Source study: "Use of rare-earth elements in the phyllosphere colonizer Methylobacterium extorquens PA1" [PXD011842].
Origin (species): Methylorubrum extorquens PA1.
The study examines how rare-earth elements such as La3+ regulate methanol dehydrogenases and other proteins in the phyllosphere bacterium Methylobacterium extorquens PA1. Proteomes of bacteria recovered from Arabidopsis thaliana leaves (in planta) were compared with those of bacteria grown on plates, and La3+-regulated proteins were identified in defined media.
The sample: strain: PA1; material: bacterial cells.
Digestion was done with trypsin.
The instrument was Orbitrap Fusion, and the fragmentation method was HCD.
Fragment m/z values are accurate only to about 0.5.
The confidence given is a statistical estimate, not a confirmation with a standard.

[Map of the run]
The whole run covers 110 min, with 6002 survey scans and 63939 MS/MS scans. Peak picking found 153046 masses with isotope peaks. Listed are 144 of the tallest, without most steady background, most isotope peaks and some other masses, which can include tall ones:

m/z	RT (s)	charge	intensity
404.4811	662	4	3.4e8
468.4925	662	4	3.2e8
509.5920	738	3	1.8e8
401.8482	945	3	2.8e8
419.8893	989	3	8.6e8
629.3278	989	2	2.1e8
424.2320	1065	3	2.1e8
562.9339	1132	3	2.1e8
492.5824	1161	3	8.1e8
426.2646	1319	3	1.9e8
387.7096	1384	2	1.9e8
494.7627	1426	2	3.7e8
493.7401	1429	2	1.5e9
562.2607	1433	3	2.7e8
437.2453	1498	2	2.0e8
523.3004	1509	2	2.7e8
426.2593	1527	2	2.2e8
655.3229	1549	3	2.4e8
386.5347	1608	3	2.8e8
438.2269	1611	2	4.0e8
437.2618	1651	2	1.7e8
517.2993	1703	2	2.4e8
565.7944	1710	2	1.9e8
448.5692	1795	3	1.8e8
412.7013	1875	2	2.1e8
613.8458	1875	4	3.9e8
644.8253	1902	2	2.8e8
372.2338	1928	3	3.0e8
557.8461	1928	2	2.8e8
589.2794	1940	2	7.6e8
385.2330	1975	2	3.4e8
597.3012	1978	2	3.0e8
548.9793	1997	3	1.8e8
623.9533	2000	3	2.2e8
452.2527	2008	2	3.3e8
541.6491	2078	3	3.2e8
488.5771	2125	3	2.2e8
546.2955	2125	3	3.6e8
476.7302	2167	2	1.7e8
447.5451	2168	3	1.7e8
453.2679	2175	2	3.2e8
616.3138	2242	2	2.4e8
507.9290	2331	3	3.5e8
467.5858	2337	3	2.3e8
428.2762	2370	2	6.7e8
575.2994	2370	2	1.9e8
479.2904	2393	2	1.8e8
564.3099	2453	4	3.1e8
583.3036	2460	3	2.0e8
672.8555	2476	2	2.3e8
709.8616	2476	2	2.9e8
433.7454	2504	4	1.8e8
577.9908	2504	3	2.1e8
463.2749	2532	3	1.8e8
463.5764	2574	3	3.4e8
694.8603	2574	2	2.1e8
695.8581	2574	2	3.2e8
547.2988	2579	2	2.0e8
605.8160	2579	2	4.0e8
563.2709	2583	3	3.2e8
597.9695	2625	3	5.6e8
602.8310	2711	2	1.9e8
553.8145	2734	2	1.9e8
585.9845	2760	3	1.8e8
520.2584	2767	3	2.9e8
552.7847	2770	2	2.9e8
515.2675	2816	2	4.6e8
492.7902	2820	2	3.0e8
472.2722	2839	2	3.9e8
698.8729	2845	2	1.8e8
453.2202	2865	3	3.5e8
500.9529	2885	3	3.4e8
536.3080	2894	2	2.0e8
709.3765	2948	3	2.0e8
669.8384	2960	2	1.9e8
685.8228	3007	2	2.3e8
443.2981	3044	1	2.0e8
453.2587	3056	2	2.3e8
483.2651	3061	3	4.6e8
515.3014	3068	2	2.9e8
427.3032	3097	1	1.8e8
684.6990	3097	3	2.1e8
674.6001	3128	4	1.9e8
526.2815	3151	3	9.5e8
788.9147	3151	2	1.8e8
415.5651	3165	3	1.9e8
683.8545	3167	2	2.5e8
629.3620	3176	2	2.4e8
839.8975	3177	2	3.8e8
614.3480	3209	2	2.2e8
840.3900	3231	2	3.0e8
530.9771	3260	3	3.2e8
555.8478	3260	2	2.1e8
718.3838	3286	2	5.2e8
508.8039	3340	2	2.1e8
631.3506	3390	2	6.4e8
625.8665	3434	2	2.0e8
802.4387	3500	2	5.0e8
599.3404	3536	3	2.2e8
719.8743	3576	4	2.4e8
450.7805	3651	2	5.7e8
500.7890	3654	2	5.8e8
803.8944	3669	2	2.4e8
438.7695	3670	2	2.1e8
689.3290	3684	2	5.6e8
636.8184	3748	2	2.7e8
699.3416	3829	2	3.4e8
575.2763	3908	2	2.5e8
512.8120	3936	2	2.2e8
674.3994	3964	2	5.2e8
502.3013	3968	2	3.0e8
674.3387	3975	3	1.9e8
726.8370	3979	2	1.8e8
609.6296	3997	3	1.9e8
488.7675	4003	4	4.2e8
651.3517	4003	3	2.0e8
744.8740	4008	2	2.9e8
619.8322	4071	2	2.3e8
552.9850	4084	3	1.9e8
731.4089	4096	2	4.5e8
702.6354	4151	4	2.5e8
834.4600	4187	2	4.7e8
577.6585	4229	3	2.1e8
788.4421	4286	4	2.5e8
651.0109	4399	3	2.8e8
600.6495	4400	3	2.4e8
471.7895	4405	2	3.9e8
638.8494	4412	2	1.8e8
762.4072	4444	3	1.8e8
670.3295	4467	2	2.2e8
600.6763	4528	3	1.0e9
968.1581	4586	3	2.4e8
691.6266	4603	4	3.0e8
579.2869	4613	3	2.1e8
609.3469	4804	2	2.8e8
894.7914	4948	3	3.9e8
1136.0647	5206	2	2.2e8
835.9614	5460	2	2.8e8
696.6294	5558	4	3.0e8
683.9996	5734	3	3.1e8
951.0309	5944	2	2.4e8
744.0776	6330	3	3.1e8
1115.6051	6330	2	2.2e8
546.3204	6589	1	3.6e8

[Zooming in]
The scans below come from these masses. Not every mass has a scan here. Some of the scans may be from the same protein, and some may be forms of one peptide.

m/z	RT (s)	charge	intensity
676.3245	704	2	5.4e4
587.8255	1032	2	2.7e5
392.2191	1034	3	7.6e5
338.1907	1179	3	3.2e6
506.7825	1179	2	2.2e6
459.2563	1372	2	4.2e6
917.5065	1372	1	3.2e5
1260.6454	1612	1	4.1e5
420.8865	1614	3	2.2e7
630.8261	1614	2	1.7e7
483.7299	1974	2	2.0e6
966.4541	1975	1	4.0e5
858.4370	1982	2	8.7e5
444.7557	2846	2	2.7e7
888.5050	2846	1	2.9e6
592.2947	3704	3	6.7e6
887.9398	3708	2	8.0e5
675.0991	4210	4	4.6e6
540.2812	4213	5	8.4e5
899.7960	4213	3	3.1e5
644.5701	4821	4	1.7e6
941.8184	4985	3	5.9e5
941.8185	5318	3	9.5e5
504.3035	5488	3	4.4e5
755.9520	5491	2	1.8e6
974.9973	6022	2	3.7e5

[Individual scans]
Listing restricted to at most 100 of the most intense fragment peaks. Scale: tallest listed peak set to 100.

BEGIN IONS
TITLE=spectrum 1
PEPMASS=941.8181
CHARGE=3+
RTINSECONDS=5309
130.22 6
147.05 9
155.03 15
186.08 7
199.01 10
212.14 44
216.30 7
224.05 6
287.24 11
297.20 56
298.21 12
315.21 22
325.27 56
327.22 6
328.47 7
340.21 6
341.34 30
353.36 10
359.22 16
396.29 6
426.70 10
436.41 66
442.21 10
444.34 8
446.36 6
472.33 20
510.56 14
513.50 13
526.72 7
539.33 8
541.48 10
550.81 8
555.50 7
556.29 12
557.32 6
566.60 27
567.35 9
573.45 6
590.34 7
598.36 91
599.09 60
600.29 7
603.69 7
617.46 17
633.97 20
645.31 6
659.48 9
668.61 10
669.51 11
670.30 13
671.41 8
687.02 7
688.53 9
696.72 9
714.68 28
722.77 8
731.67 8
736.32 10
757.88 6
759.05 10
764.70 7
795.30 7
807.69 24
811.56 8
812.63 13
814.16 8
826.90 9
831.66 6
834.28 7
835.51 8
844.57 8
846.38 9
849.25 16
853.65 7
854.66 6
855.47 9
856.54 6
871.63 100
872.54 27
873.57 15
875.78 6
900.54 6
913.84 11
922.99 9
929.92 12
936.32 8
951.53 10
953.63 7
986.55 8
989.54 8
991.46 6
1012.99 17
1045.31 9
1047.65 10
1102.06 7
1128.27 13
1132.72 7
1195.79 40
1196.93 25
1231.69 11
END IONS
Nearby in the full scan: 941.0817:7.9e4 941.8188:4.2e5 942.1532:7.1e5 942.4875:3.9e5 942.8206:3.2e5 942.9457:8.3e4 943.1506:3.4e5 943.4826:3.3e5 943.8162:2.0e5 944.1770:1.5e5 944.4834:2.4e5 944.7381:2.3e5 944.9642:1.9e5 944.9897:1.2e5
Top candidate: LLNMLTLAAASDQTGGAPGGLPGGM[Oxidation]PTPAK
ID confidence: 90%
Next best: none close
Protein: DUF2059 domain-containing protein (BK022_15545, A0A1S1NYZ1, Methylorubrum extorquens)
Assigned peaks: y9 (871.63), y13²⁺ (598.36), y9²⁺ (436.41), y3-H2O (297.20), y13 (1195.79), b3 (341.34), y9 iso1 (872.54), y13 iso1 (1196.93), y3 (315.21), y14²⁺ (633.97), b4 (472.33), y23²⁺ or b10 (1012.99), y5 (513.50), b6-NH3 (669.51), y1 (147.05), b23-H2O²⁺ (1045.31), a4 (444.34), y1-NH3 (130.22)

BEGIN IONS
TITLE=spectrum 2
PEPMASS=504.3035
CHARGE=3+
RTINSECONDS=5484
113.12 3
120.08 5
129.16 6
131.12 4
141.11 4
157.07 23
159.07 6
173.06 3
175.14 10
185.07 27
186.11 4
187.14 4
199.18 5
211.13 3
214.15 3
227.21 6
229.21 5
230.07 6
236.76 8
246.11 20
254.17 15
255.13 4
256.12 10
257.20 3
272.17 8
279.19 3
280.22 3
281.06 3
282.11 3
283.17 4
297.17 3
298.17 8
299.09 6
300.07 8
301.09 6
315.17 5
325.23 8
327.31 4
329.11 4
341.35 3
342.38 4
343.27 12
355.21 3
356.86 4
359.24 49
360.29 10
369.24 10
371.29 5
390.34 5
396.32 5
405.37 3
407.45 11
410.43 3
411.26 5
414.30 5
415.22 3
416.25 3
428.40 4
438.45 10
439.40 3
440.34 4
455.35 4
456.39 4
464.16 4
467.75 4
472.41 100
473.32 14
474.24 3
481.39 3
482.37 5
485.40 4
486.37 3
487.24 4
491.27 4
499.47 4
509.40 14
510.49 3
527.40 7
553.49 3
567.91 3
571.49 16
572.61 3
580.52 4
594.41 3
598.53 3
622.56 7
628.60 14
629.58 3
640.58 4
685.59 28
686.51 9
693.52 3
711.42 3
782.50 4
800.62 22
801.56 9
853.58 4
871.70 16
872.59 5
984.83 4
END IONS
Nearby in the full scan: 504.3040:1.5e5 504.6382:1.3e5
Top candidate: GTLALALADGGVLLAR
ID confidence: 99%
Next best: none close
Protein: WD40 repeat domain-containing protein (KEC54_13135, A0AAX3WLX4, Methylorubrum extorquens)
Assigned peaks: y4 (472.41), y3 (359.24), y7 (685.59), y1-H2O (157.07), y8 (800.62), y2 (246.11), y9 (871.70), y5 (571.49), b3-H2O (254.17), y4 iso1 (473.32), y6 (628.60), b6-H2O (509.40), b4 (343.27), y1 (175.14), b5-H2O (438.45), y3 iso1 (360.29), y8 iso1 (801.56), y7 iso1 (686.51), b3 (272.17), b6 (527.40), b2 (159.07), y9 iso1 (872.59), b5 (456.39), b7 (640.58), y5 iso1 (572.61), b5-H2O iso1 (439.40), b6-H2O iso1 (510.49), y6 iso1 (629.58)

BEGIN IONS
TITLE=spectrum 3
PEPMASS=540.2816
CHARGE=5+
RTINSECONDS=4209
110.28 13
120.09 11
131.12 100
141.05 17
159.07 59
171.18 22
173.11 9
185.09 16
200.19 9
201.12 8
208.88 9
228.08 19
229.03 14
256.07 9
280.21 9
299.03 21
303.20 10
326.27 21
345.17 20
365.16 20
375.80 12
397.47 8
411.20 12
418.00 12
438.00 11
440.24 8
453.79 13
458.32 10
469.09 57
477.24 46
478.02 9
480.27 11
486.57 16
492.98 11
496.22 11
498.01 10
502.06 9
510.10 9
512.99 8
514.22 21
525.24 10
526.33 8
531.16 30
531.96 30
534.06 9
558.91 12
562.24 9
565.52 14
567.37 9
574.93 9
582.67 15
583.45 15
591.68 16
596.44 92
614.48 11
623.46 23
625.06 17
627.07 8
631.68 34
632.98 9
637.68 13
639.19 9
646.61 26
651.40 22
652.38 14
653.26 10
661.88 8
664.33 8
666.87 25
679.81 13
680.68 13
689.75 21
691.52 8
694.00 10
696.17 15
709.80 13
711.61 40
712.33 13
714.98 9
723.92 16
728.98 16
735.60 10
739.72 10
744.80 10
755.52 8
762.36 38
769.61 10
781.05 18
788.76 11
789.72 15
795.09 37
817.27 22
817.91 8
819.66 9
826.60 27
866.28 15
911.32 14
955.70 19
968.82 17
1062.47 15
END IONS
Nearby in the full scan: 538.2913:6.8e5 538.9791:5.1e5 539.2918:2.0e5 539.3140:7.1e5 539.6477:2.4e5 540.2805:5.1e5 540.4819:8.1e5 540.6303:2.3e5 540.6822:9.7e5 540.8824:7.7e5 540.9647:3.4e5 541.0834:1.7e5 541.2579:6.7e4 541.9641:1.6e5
Top candidate: SASAPSLTDHVADIAAGAHVTAAHWLK
ID confidence: 99%
Next best: none close
Protein: WD40 repeat domain-containing protein (KEC54_13135, A0AAX3WLX4, Methylorubrum extorquens)
Assigned peaks: a2 (131.12), y22³⁺ (762.36), y12²⁺ (631.68), y9²⁺ (531.96), y7 (826.60), y13²⁺ (666.87), b3-H2O (228.08), y15²⁺ (781.05), b2-H2O (141.05), y9 (1062.47), y17²⁺ (866.28), b13²⁺ (627.07)

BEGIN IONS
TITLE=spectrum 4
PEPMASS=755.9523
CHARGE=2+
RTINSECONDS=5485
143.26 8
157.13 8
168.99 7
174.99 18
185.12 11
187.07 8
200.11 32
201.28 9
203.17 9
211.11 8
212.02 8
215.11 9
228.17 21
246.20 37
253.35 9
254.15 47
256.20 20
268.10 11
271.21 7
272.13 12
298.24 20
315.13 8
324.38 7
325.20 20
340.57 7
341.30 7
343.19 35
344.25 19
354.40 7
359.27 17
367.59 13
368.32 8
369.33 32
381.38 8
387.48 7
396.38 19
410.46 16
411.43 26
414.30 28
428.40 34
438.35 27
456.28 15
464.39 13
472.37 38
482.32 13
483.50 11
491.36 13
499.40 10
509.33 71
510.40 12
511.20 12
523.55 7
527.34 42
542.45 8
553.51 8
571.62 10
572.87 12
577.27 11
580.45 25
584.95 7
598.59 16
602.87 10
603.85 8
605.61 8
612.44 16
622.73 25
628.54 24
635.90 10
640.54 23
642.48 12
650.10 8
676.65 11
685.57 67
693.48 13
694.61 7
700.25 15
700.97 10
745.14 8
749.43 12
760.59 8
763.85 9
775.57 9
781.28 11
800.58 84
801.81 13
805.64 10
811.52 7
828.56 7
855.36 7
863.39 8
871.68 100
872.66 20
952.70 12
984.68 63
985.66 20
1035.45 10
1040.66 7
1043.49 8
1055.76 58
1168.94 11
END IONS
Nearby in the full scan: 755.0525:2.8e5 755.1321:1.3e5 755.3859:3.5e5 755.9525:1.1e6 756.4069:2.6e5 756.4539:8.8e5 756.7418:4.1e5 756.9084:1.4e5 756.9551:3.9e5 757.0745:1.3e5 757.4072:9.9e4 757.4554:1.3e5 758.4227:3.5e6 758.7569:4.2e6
The same neutral mass as scan 2, in a different charge state and at about the same time. Recurring here: scan 2's y2, y3, y4, y5, y6, y7, y8 and y9.
Top candidate: GTLALALADGGVLLAR
ID confidence: 99%
Next best: none close
Protein: WD40 repeat domain-containing protein (KEC54_13135, A0AAX3WLX4, Methylorubrum extorquens)
Assigned peaks: y9 (871.68), y8 (800.58), b6-H2O (509.33), y7 (685.57), y10 (984.68), y11 (1055.76), b6 (527.34), y4 (472.37), y2 (246.20), b4 (343.19), a5 (428.40), b5-H2O (438.35), y6 (628.54), b7 (640.54), y9 iso1 (872.66), y10 iso1 (985.66), b4-H2O (325.20), y3 (359.27), a7 (612.44), b5 (456.28), b8-H2O (693.48), b3 (272.13), b6-H2O iso1 (510.40), y12 (1168.94), a6 (499.40), y5 (571.62), y1-H2O (157.13), y5-H2O (553.51), y3-H2O (341.30), b8-H2O iso1 (694.61), y12²⁺ (584.95)

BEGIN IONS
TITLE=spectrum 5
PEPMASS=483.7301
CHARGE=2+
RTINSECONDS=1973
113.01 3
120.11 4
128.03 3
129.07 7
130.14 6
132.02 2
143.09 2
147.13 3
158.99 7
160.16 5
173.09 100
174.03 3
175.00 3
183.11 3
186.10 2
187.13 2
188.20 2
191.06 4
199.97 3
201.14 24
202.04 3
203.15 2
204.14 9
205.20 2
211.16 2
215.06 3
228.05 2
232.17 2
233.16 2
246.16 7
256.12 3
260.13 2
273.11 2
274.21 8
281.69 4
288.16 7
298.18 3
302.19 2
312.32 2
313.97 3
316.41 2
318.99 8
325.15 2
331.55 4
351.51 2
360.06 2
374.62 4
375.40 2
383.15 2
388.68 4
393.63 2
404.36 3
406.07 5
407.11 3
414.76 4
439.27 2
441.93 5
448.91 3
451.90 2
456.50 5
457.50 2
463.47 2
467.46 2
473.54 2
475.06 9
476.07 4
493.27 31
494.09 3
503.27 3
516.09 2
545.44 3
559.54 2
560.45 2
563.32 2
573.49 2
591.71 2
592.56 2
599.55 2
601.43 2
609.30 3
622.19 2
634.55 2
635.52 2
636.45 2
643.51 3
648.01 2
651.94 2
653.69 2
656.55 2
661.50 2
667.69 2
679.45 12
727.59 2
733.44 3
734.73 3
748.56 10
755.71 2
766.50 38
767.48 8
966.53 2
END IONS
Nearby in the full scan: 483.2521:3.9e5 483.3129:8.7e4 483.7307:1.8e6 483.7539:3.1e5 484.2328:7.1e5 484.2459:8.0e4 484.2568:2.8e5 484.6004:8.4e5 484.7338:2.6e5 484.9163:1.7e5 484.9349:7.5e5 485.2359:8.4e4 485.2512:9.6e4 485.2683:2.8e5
Top candidate: SLSWSSDGK
ID confidence: 99%
Next best: none close
Protein: WD40 repeat domain-containing protein (KEC54_13135, A0AAX3WLX4, Methylorubrum extorquens)
Assigned peaks: a2 (173.09), y7 (766.50), y5 (493.27), b2 (201.14), y6 (679.45), p-H2O²⁺ (475.06), y2 (204.14), y7 iso1 (767.48), y1-H2O (129.07), b3 (288.16), W immonium (158.99), y5 iso1 (494.09), y1 (147.13), b2-H2O (183.11), y2-NH3 (187.13), a3 (260.13)

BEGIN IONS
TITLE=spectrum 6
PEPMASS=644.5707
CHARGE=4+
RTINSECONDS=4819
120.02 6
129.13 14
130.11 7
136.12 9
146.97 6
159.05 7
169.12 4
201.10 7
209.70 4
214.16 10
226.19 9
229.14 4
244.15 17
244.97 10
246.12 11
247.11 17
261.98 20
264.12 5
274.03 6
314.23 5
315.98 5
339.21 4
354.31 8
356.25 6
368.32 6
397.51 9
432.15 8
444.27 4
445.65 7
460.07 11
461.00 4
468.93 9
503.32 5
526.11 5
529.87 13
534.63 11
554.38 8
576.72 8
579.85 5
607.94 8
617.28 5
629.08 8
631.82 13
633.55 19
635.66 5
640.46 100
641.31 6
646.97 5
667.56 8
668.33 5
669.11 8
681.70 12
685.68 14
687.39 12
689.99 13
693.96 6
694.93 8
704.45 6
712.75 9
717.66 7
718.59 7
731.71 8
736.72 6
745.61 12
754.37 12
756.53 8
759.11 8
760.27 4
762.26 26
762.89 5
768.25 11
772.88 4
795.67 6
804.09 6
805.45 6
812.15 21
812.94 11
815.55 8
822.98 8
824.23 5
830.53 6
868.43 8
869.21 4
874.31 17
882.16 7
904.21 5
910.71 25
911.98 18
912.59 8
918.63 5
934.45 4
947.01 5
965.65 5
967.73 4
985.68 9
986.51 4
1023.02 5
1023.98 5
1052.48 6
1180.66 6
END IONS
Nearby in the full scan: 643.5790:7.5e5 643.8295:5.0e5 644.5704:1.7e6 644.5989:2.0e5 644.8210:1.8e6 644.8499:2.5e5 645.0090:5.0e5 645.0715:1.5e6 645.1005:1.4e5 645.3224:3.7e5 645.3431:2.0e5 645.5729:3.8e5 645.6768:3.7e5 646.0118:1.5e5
Top candidate: QYADKFSLDELNQLDKIYEDK
ID confidence: 99%
Next best: none close
Protein: DUF2059 domain-containing protein (BK022_15545, A0A1S1NYZ1, Methylorubrum extorquens)
Assigned peaks: p-H2O⁴⁺ (640.46), y19³⁺ (762.26), y13²⁺ (812.15), y2 (261.98), y10²⁺ (633.55), y15²⁺ (911.98), y2-H2O (244.15), y1-H2O (129.13), y11²⁺ (689.99), y12²⁺ (754.37), y12-H2O²⁺ (745.61), b9²⁺ (534.63), y16²⁺ (985.68), b12²⁺ (712.75), Y immonium (136.12), y4 (554.38), y14²⁺ (868.43), F immonium (120.02), a2 (264.12)

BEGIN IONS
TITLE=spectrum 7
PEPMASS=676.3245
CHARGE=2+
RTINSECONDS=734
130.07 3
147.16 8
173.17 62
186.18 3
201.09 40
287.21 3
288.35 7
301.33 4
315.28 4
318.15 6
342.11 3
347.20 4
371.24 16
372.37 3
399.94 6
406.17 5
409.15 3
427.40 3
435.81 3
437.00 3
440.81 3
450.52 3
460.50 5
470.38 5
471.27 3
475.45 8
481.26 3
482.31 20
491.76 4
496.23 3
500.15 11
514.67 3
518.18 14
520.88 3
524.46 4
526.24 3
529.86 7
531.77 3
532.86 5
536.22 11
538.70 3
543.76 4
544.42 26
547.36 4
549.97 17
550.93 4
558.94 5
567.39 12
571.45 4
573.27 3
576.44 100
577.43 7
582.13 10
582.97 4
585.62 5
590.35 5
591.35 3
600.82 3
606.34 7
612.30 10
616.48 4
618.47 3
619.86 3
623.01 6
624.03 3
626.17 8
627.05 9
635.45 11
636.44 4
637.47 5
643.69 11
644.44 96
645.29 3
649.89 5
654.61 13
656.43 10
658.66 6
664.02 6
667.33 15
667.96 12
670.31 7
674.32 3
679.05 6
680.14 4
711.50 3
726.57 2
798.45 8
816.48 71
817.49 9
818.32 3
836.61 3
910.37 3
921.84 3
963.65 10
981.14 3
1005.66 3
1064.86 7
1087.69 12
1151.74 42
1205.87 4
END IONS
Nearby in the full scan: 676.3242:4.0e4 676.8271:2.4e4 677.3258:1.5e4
Top candidate: TVSTM[Oxidation]PEDKAEK
ID confidence: 99%
Next best: none close
Protein: DUF2059 domain-containing protein (BK022_15545, A0A1S1NYZ1, Methylorubrum extorquens)
Assigned peaks: y10²⁺ (576.44), y7 (816.48), a2 (173.17), y10 (1151.74), b2 (201.09), y8²⁺ (482.31), b4-H2O (371.24), p-H2O²⁺ (667.33), b5-H2O (518.18), y10-H2O²⁺ (567.39), b5 (536.22), y8 (963.65), y7 iso1 (817.49), y1 (147.16), y7-H2O (798.45), y4 (475.45), b3 (288.35), y5 (590.35), y3 (347.20), b9 (1005.66), b4-H2O iso1 (372.37)

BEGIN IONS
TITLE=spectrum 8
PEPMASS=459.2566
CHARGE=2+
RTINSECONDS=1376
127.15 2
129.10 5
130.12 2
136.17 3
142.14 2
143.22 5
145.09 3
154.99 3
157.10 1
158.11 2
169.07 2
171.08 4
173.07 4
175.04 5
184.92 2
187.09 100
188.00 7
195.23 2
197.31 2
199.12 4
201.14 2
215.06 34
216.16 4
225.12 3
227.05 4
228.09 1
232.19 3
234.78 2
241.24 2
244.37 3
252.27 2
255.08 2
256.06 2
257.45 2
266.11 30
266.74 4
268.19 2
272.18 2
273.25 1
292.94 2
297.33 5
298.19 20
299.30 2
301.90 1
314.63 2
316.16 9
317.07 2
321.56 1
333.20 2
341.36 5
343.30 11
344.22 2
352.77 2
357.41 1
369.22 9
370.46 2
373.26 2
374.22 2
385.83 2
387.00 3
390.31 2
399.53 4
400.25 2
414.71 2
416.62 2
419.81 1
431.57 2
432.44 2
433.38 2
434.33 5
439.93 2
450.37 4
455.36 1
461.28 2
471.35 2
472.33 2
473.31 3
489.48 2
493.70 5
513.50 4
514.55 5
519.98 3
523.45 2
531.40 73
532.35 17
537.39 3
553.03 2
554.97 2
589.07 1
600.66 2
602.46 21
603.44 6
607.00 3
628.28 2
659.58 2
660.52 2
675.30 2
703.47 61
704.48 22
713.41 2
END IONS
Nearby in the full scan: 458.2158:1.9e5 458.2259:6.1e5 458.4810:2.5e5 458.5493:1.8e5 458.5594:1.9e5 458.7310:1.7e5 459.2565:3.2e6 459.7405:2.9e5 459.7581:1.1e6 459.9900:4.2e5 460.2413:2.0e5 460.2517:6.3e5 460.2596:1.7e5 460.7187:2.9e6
Top candidate: TLTAPTTGR
ID confidence: 99%
Next best: none close
Protein: WD40 repeat domain-containing protein (KEC54_13135, A0AAX3WLX4, Methylorubrum extorquens)
Assigned peaks: a2 (187.09), y5 (531.40), y7 (703.47), y5²⁺ (266.11), y7 iso1 (704.48), y6 (602.46), b3-H2O (298.19), y5 iso1 (532.35), y7-H2O²⁺ (343.30), b3 or y3-NH3 (316.16), b4-H2O (369.22), y6 iso1 (603.44), y4 (434.33), y2 (232.19), y3 (333.20)

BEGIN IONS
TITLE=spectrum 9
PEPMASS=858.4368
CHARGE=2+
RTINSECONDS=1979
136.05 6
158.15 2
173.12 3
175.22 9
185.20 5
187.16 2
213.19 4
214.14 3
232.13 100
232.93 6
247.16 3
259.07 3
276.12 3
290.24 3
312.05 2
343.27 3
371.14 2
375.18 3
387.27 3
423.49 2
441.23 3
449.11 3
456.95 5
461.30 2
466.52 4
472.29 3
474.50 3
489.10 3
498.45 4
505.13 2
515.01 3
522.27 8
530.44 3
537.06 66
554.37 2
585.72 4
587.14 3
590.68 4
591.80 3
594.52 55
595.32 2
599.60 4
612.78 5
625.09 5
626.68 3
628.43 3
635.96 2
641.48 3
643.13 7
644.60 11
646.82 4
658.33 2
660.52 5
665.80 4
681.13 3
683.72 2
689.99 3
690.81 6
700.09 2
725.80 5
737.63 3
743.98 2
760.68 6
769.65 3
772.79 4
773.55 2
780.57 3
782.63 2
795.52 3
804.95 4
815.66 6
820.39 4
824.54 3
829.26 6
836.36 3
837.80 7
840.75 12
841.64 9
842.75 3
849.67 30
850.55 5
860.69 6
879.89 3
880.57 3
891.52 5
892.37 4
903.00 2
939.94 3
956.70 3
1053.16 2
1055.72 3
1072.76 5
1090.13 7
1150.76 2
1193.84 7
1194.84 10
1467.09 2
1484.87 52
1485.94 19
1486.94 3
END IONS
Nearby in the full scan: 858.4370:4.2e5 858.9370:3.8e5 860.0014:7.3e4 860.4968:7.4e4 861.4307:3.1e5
Top candidate: LVSGGDDGRVVATAADGR
ID confidence: 99%
Next best: none close
Protein: WD40 repeat domain-containing protein (KEC54_13135, A0AAX3WLX4, Methylorubrum extorquens)
Assigned peaks: y2 (232.13), y11²⁺ (537.06), y12²⁺ (594.52), b16 (1484.87), p-H2O²⁺ (849.67), b16 iso1 (1485.94), b9-NH3 (840.75), b7 (644.60), y1 (175.22), y8 (760.68), a2 (185.20), y11 (1072.76), b2 (213.19), b10 (956.70), y5-NH3 (472.29)

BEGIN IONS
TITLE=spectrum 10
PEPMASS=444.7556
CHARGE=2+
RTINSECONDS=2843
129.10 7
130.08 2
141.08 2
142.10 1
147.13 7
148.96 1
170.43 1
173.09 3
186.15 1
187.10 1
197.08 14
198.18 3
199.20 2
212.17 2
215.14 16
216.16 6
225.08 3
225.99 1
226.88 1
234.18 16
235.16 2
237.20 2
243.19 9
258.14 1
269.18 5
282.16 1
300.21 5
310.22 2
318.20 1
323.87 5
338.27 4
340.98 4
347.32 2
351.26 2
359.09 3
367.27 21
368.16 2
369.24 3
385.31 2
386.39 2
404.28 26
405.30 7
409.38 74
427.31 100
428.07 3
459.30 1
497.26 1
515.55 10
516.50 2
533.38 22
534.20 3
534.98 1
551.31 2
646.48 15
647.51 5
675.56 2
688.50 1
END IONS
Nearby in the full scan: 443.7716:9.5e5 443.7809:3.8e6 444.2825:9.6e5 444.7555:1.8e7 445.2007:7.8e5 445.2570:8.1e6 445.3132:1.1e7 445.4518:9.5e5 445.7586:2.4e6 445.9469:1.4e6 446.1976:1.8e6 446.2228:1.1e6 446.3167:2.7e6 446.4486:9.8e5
Top candidate: ELLEGLSK
ID confidence: 99%
Next best: none close
Protein: DUF2059 domain-containing protein (BK022_15545, A0A1S1NYZ1, Methylorubrum extorquens)
Assigned peaks: y4 (404.28), y5 (533.38), y2 (234.18), a2 (215.14), y6 (646.48), b2 (243.19), y4 iso1 (405.30), y1-H2O (129.10), y1 (147.13), y6²⁺ (323.87), y6 iso1 (647.51), b3-H2O (338.27), y5 iso1 (534.20), b2-H2O (225.08)

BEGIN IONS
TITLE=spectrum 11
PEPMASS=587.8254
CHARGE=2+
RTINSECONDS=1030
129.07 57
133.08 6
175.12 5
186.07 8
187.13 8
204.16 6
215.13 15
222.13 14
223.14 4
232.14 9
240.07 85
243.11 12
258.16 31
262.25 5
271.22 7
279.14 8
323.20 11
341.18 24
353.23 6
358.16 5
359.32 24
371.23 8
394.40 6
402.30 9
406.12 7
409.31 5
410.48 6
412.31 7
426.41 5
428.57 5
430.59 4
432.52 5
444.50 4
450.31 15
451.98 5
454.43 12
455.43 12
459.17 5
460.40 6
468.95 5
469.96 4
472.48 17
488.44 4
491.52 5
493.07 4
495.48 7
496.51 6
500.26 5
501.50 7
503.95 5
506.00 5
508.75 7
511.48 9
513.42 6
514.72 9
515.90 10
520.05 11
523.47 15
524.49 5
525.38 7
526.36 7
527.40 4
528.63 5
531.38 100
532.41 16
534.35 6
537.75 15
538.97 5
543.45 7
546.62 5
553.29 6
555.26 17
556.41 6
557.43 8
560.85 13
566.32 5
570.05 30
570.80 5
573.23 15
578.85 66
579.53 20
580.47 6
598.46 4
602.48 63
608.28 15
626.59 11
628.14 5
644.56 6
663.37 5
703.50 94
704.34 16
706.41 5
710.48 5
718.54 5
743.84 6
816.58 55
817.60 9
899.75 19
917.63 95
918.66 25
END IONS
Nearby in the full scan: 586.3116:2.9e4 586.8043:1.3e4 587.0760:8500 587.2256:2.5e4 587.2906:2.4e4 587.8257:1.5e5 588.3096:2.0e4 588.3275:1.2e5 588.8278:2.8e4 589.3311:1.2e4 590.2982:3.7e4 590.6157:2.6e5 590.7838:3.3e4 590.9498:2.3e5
Relative to scan 8, this peptide measures about 257.14 Da heavier. Recurring here: that scan's y2, y5, y6 and y7.
Top candidate: EKTLTAPTTGR
ID confidence: 99%
Next best: none close
Protein: WD40 repeat domain-containing protein (KEC54_13135, A0AAX3WLX4, Methylorubrum extorquens)
Assigned peaks: y5 (531.38), y9 (917.63), y7 (703.50), p-H2O²⁺ (578.85), y6 (602.48), y8 (816.58), b2 (258.16), y9 iso1 (918.66), b3 (359.32), b4 (472.48), y5 iso1 (532.41), y7 iso1 (704.34), y10²⁺ (523.47), b4-H2O (454.43), y8 iso1 (817.60), y2 (232.14), b6 (644.56), y5-H2O (513.42)

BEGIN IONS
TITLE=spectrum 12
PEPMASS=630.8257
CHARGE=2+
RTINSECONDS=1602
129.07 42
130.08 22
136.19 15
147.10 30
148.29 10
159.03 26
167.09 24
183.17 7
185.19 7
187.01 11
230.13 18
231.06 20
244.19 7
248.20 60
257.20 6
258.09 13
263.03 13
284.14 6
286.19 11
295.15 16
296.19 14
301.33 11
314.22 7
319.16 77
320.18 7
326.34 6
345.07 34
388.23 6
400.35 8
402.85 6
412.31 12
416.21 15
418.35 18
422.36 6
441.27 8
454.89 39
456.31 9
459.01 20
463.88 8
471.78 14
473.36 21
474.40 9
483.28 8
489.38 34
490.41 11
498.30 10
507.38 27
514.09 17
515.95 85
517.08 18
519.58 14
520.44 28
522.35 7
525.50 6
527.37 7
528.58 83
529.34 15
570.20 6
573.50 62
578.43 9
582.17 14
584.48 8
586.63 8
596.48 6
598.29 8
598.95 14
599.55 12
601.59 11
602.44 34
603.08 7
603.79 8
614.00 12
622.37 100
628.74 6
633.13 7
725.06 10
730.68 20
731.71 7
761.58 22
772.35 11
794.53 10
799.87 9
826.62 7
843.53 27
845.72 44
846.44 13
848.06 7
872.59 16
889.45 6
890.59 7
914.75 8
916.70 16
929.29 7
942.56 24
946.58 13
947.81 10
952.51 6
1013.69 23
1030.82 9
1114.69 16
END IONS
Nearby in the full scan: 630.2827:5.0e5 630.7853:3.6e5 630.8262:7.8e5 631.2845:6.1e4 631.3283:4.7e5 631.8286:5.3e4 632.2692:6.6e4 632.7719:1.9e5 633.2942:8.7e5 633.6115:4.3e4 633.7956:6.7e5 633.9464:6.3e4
Top candidate: DDNADKLAVATK
ID confidence: 99%
Next best: none close
Protein: DUF2059 domain-containing protein (BK022_15545, A0A1S1NYZ1, Methylorubrum extorquens)
Assigned peaks: y10²⁺ (515.95), y3 (319.16), y11²⁺ (573.50), y2 (248.20), y8 (845.72), y1-H2O (129.07), y6 (602.44), b3 (345.07), y5 (489.38), y1 (147.10), b8 (843.53), b9 (942.56), b10 or y10-NH3 (1013.69), y9²⁺ (459.01), b2 (231.06), y7 (730.68), y2-H2O (230.13), y4 (418.35), b5-NH3 (514.09), b11 (1114.69), y9 (916.70), b4 (416.21), b7 (772.35), y5 iso1 (490.41), y10 (1030.82), y4-H2O (400.35), y7 iso1 (731.71), a4 (388.23)

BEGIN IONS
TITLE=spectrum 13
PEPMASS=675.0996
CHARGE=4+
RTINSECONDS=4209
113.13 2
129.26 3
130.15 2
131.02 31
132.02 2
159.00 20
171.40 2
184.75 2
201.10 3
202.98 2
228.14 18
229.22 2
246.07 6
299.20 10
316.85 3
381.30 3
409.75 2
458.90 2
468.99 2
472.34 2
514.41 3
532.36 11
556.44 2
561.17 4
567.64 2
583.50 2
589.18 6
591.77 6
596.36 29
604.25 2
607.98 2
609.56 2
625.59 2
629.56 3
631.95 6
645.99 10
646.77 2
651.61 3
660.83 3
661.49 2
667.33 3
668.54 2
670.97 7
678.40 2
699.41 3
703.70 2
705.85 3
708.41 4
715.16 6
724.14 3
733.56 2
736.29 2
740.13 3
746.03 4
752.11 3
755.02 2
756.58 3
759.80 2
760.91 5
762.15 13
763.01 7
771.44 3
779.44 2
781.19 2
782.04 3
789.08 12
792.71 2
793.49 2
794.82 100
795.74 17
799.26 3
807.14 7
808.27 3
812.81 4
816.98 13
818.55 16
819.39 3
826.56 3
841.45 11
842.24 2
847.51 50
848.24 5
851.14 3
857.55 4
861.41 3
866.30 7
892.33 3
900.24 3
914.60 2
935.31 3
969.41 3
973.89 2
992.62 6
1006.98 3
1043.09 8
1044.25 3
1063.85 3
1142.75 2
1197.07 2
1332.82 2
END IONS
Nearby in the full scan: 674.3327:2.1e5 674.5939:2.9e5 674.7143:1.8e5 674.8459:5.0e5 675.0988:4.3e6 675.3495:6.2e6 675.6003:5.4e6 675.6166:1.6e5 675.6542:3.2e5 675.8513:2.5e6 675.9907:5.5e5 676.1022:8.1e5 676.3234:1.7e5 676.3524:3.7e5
Top candidate: SASAPSLTDHVADIAAGAHVTAAHWLK
ID confidence: 99%
Next best: none close
Protein: WD40 repeat domain-containing protein (KEC54_13135, A0AAX3WLX4, Methylorubrum extorquens)
Assigned peaks: y23³⁺ (794.82), y25³⁺ (847.51), a2 (131.02), b3-H2O (228.14), b18²⁺ (818.55), y22³⁺ (762.15), y25-H2O³⁺ or y25-NH3³⁺ (841.45), b4-H2O (299.20), b3 (246.07), y22²⁺ (1142.75)

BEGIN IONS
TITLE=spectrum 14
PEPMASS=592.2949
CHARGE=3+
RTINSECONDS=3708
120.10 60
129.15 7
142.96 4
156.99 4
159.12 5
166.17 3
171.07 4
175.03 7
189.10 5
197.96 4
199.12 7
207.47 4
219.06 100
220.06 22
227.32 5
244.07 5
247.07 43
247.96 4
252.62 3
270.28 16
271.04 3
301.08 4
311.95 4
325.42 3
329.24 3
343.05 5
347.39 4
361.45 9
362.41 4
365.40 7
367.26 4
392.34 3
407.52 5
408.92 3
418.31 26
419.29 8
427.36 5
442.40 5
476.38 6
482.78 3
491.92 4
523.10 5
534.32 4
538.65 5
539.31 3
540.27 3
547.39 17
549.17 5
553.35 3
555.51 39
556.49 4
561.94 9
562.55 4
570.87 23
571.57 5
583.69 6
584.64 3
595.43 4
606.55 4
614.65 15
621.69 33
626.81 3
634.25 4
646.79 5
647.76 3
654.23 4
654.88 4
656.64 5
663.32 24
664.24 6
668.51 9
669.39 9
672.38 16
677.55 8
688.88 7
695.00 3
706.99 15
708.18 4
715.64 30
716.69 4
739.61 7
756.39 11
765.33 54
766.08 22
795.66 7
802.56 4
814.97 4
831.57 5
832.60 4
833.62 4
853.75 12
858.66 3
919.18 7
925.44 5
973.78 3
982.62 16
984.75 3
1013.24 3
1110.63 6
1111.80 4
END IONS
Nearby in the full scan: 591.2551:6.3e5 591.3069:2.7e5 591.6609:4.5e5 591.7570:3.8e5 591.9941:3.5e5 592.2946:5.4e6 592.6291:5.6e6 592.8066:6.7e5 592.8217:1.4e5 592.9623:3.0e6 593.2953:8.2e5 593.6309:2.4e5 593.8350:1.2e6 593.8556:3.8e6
Top candidate: FVVSTMQENALHGWR
ID confidence: 99%
Next best: none close
Protein: WD40 repeat domain-containing protein (KEC54_13135, A0AAX3WLX4, Methylorubrum extorquens)
Assigned peaks: a2 (219.06), F immonium (120.10), y13²⁺ (765.33), b2 (247.07), y4 (555.51), y10²⁺ (621.69), y12²⁺ (715.64), y3 (418.31), y8 (982.62), y7 (853.75), y2 (361.45), y5 (668.51), y3 iso1 (419.29), y6 (739.61), y9 (1110.63), y9 iso1 (1111.80), y4 iso1 (556.49), b5 (534.32)

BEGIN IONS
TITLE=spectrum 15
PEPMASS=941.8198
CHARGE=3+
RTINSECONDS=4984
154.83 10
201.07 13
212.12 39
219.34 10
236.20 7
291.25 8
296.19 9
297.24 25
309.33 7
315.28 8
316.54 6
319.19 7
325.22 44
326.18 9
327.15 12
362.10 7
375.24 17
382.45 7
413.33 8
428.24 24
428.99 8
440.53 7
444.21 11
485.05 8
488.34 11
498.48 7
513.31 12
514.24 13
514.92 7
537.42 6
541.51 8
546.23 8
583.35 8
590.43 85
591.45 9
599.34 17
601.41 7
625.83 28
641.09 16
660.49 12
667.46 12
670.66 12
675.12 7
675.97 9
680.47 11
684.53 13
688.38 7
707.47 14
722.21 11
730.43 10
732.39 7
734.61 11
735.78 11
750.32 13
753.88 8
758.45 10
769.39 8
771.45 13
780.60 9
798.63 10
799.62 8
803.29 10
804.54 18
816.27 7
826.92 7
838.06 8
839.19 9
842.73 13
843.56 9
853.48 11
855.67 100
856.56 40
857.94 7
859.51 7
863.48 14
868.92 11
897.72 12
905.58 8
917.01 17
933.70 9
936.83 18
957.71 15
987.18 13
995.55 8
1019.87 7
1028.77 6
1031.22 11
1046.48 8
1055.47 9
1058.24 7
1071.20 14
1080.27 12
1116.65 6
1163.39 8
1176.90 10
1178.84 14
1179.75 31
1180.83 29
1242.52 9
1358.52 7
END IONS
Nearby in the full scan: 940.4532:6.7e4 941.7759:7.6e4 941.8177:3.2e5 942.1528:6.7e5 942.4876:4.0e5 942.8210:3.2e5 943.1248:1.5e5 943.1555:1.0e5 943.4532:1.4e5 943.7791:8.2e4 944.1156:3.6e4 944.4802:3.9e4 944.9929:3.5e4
Top candidate: LLNM[Oxidation]LTLAAASDQTGGAPGGLPGGMPTPAK
ID confidence: 90%
Next best: none close
Protein: DUF2059 domain-containing protein (BK022_15545, A0A1S1NYZ1, Methylorubrum extorquens)
Assigned peaks: y9 (855.67), y13²⁺ (590.43), y9 iso1 (856.56), y13 (1179.75), y13 iso1 (1180.83), y3-H2O (297.24), b9 (957.71), b6-H2O or y7-NH3 (684.53), y5 (513.31), b4 (488.34), y8 (758.45), b7-NH3 (798.63), y27²⁺ (1242.52), b5-H2O (583.35), y10²⁺ (485.05), y3 (315.28), b5 (601.41), b10 (1028.77)

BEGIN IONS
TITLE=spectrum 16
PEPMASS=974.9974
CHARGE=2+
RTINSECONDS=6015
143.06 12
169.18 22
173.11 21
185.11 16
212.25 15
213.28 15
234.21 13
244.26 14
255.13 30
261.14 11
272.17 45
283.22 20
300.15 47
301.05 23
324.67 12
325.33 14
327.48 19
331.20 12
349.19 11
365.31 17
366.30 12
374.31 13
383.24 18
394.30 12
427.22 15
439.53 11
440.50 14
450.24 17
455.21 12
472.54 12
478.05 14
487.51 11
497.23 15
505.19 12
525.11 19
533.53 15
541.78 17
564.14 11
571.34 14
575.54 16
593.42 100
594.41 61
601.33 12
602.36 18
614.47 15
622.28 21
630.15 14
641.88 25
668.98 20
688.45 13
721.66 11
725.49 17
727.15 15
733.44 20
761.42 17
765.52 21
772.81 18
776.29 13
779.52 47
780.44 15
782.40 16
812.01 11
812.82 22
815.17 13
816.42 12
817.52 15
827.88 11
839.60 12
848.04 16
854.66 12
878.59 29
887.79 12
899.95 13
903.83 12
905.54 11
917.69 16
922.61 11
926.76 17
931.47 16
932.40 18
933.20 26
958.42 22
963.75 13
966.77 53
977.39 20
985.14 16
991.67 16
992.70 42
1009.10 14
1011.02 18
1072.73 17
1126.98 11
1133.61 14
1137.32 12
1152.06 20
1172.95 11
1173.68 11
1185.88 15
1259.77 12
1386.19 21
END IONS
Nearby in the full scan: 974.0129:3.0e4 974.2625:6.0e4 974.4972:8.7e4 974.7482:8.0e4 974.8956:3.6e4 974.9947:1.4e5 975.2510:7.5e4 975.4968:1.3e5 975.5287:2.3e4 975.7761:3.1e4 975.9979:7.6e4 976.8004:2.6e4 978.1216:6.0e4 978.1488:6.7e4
Top candidate: WLATSGAEAAIVWPFDSK
ID confidence: 99%
Next best: none close
Protein: WD40 repeat domain-containing protein (KEC54_13135, A0AAX3WLX4, Methylorubrum extorquens)
Assigned peaks: y5 (593.42), y6 (779.52), b2 (300.15), a2 (272.17), y7 (878.59), y6-H2O (761.42), y8 (991.67), y6 iso1 (780.44), y10 (1133.61), y2 (234.21), b8 (816.42), y3 (349.19)

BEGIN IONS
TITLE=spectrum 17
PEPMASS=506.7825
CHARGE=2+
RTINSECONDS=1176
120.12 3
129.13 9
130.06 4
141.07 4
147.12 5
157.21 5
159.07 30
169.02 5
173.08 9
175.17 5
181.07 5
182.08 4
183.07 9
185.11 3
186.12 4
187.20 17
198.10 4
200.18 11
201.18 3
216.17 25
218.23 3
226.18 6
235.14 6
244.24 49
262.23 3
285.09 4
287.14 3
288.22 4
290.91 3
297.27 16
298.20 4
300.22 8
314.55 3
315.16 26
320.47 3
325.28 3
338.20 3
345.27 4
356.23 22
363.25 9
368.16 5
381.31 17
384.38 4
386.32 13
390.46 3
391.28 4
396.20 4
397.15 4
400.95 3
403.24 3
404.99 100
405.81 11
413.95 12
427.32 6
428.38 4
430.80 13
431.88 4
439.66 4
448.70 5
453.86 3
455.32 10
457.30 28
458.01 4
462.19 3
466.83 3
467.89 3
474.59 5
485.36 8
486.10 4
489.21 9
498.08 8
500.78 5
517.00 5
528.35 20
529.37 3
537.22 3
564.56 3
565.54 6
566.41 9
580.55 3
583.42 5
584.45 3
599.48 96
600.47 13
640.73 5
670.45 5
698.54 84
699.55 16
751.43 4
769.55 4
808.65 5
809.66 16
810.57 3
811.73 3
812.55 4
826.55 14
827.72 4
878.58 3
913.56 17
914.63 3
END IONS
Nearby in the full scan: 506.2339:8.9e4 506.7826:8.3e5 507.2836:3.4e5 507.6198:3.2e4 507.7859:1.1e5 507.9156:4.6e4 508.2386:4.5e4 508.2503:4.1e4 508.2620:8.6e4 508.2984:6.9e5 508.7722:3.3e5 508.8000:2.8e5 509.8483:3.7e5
Top candidate: VSQVAFHPK
ID confidence: 99%
Next best: none close
Protein: WD40 repeat domain-containing protein (KEC54_13135, A0AAX3WLX4, Methylorubrum extorquens)
Assigned peaks: y5 (599.48), y6 (698.54), y2 (244.24), a2 (159.07), y8²⁺ or a5 (457.30), b3 (315.16), y4 (528.35), y8 (913.56), y3 (381.31), b2 (187.20), b3-H2O (297.27), y6 iso1 (699.55), y7 (826.55), y5 iso1 (600.47), a4 (386.32), y7²⁺ (413.95), y3-H2O (363.25), y1-H2O (129.13), y5²⁺ (300.22), b5 (485.36), y1 (147.12), b7-H2O (751.43), y7 iso1 (827.72), b7 (769.55), y4 iso1 (529.37), y8 iso1 (914.63), F immonium (120.12)

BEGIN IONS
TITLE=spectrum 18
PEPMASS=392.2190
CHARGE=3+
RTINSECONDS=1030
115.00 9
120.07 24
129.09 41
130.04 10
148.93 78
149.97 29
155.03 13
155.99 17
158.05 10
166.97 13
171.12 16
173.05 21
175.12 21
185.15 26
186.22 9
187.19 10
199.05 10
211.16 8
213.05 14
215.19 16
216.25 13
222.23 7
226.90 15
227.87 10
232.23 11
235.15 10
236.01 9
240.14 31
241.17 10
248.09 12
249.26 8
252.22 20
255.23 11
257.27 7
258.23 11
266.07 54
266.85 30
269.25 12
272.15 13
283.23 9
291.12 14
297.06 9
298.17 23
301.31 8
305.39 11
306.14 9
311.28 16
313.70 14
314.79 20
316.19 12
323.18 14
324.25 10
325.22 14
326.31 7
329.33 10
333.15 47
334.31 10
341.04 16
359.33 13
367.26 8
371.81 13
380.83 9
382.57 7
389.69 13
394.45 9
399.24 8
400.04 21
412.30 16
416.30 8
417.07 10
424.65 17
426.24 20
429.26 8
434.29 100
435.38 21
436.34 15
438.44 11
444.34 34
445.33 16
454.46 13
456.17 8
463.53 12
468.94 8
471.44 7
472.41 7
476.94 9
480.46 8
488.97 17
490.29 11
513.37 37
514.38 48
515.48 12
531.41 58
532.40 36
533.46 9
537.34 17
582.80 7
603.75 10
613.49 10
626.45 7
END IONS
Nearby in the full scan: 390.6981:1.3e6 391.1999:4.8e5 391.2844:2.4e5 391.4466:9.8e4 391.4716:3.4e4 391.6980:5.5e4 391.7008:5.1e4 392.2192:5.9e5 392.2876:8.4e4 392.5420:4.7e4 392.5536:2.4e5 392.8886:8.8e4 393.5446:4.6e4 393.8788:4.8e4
The same neutral mass as scan 11, at another charge and at about the same time. Recurring here: scan 11's b2, b3, y2 and y5.
Top candidate: EKTLTAPTTGR
ID confidence: 99%
Next best: none close
Protein: WD40 repeat domain-containing protein (KEC54_13135, A0AAX3WLX4, Methylorubrum extorquens)
Assigned peaks: y4 (434.29), y5 (531.41), y5²⁺ (266.07), y3 (333.15), b2-H2O (240.14), y1 (175.12), y4 iso1 (435.38), b3 (359.33), b2 (258.23), y2 (232.23), y4-H2O (416.30), y5-H2O²⁺ (257.27), b6-H2O (626.45)

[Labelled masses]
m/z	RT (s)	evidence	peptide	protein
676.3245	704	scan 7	TVSTM[Oxidation]PEDKAEK	DUF2059 domain-containing protein (A0A1S1NYZ1)
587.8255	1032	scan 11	EKTLTAPTTGR	WD40 repeat domain-containing protein (A0AAX3WLX4)
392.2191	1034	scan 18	EKTLTAPTTGR	WD40 repeat domain-containing protein (A0AAX3WLX4)
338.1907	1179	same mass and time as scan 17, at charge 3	VSQVAFHPK	WD40 repeat domain-containing protein (A0AAX3WLX4)
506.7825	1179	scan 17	VSQVAFHPK	WD40 repeat domain-containing protein (A0AAX3WLX4)
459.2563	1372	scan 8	TLTAPTTGR	WD40 repeat domain-containing protein (A0AAX3WLX4)
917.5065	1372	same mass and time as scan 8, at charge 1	TLTAPTTGR	WD40 repeat domain-containing protein (A0AAX3WLX4)
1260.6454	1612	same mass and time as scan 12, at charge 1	DDNADKLAVATK	DUF2059 domain-containing protein (A0A1S1NYZ1)
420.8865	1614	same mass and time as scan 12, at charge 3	DDNADKLAVATK	DUF2059 domain-containing protein (A0A1S1NYZ1)
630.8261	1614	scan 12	DDNADKLAVATK	DUF2059 domain-containing protein (A0A1S1NYZ1)
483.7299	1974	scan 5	SLSWSSDGK	WD40 repeat domain-containing protein (A0AAX3WLX4)
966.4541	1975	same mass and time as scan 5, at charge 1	SLSWSSDGK	WD40 repeat domain-containing protein (A0AAX3WLX4)
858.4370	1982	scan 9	LVSGGDDGRVVATAADGR	WD40 repeat domain-containing protein (A0AAX3WLX4)
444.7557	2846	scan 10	ELLEGLSK	DUF2059 domain-containing protein (A0A1S1NYZ1)
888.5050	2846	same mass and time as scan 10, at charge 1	ELLEGLSK	DUF2059 domain-containing protein (A0A1S1NYZ1)
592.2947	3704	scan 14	FVVSTMQENALHGWR	WD40 repeat domain-containing protein (A0AAX3WLX4)
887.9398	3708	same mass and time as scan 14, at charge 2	FVVSTMQENALHGWR	WD40 repeat domain-containing protein (A0AAX3WLX4)
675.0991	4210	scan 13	SASAPSLTDHVADIAAGAHVTAAHWLK	WD40 repeat domain-containing protein (A0AAX3WLX4)
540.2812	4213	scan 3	SASAPSLTDHVADIAAGAHVTAAHWLK	WD40 repeat domain-containing protein (A0AAX3WLX4)
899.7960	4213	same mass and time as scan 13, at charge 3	SASAPSLTDHVADIAAGAHVTAAHWLK	WD40 repeat domain-containing protein (A0AAX3WLX4)
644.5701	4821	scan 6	QYADKFSLDELNQLDKIYEDK	DUF2059 domain-containing protein (A0A1S1NYZ1)
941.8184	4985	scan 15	LLNM[Oxidation]LTLAAASDQTGGAPGGLPGGMPTPAK	DUF2059 domain-containing protein (A0A1S1NYZ1)
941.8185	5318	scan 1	LLNMLTLAAASDQTGGAPGGLPGGM[Oxidation]PTPAK	DUF2059 domain-containing protein (A0A1S1NYZ1)
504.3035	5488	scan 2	GTLALALADGGVLLAR	WD40 repeat domain-containing protein (A0AAX3WLX4)
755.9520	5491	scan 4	GTLALALADGGVLLAR	WD40 repeat domain-containing protein (A0AAX3WLX4)
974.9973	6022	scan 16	WLATSGAEAAIVWPFDSK	WD40 repeat domain-containing protein (A0AAX3WLX4)

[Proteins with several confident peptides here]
- Scans 1, 6, 7, 10, 12 and 15: 5 peptides of DUF2059 domain-containing protein (BK022_15545, A0A1S1NYZ1, Methylorubrum extorquens). These scans cover residues 23-34, 55-66, 81-109 and 136-165 of its 165 residues.
- Scans 2, 3, 4, 5, 8, 9, 11, 13, 14, 16, 17 and 18: 9 peptides of WD40 repeat domain-containing protein (KEC54_13135, A0AAX3WLX4, Methylorubrum extorquens). These scans cover residues 2-44, 69-86, 127-137, 187-201, 220-246 and 264-272 of its 335 residues.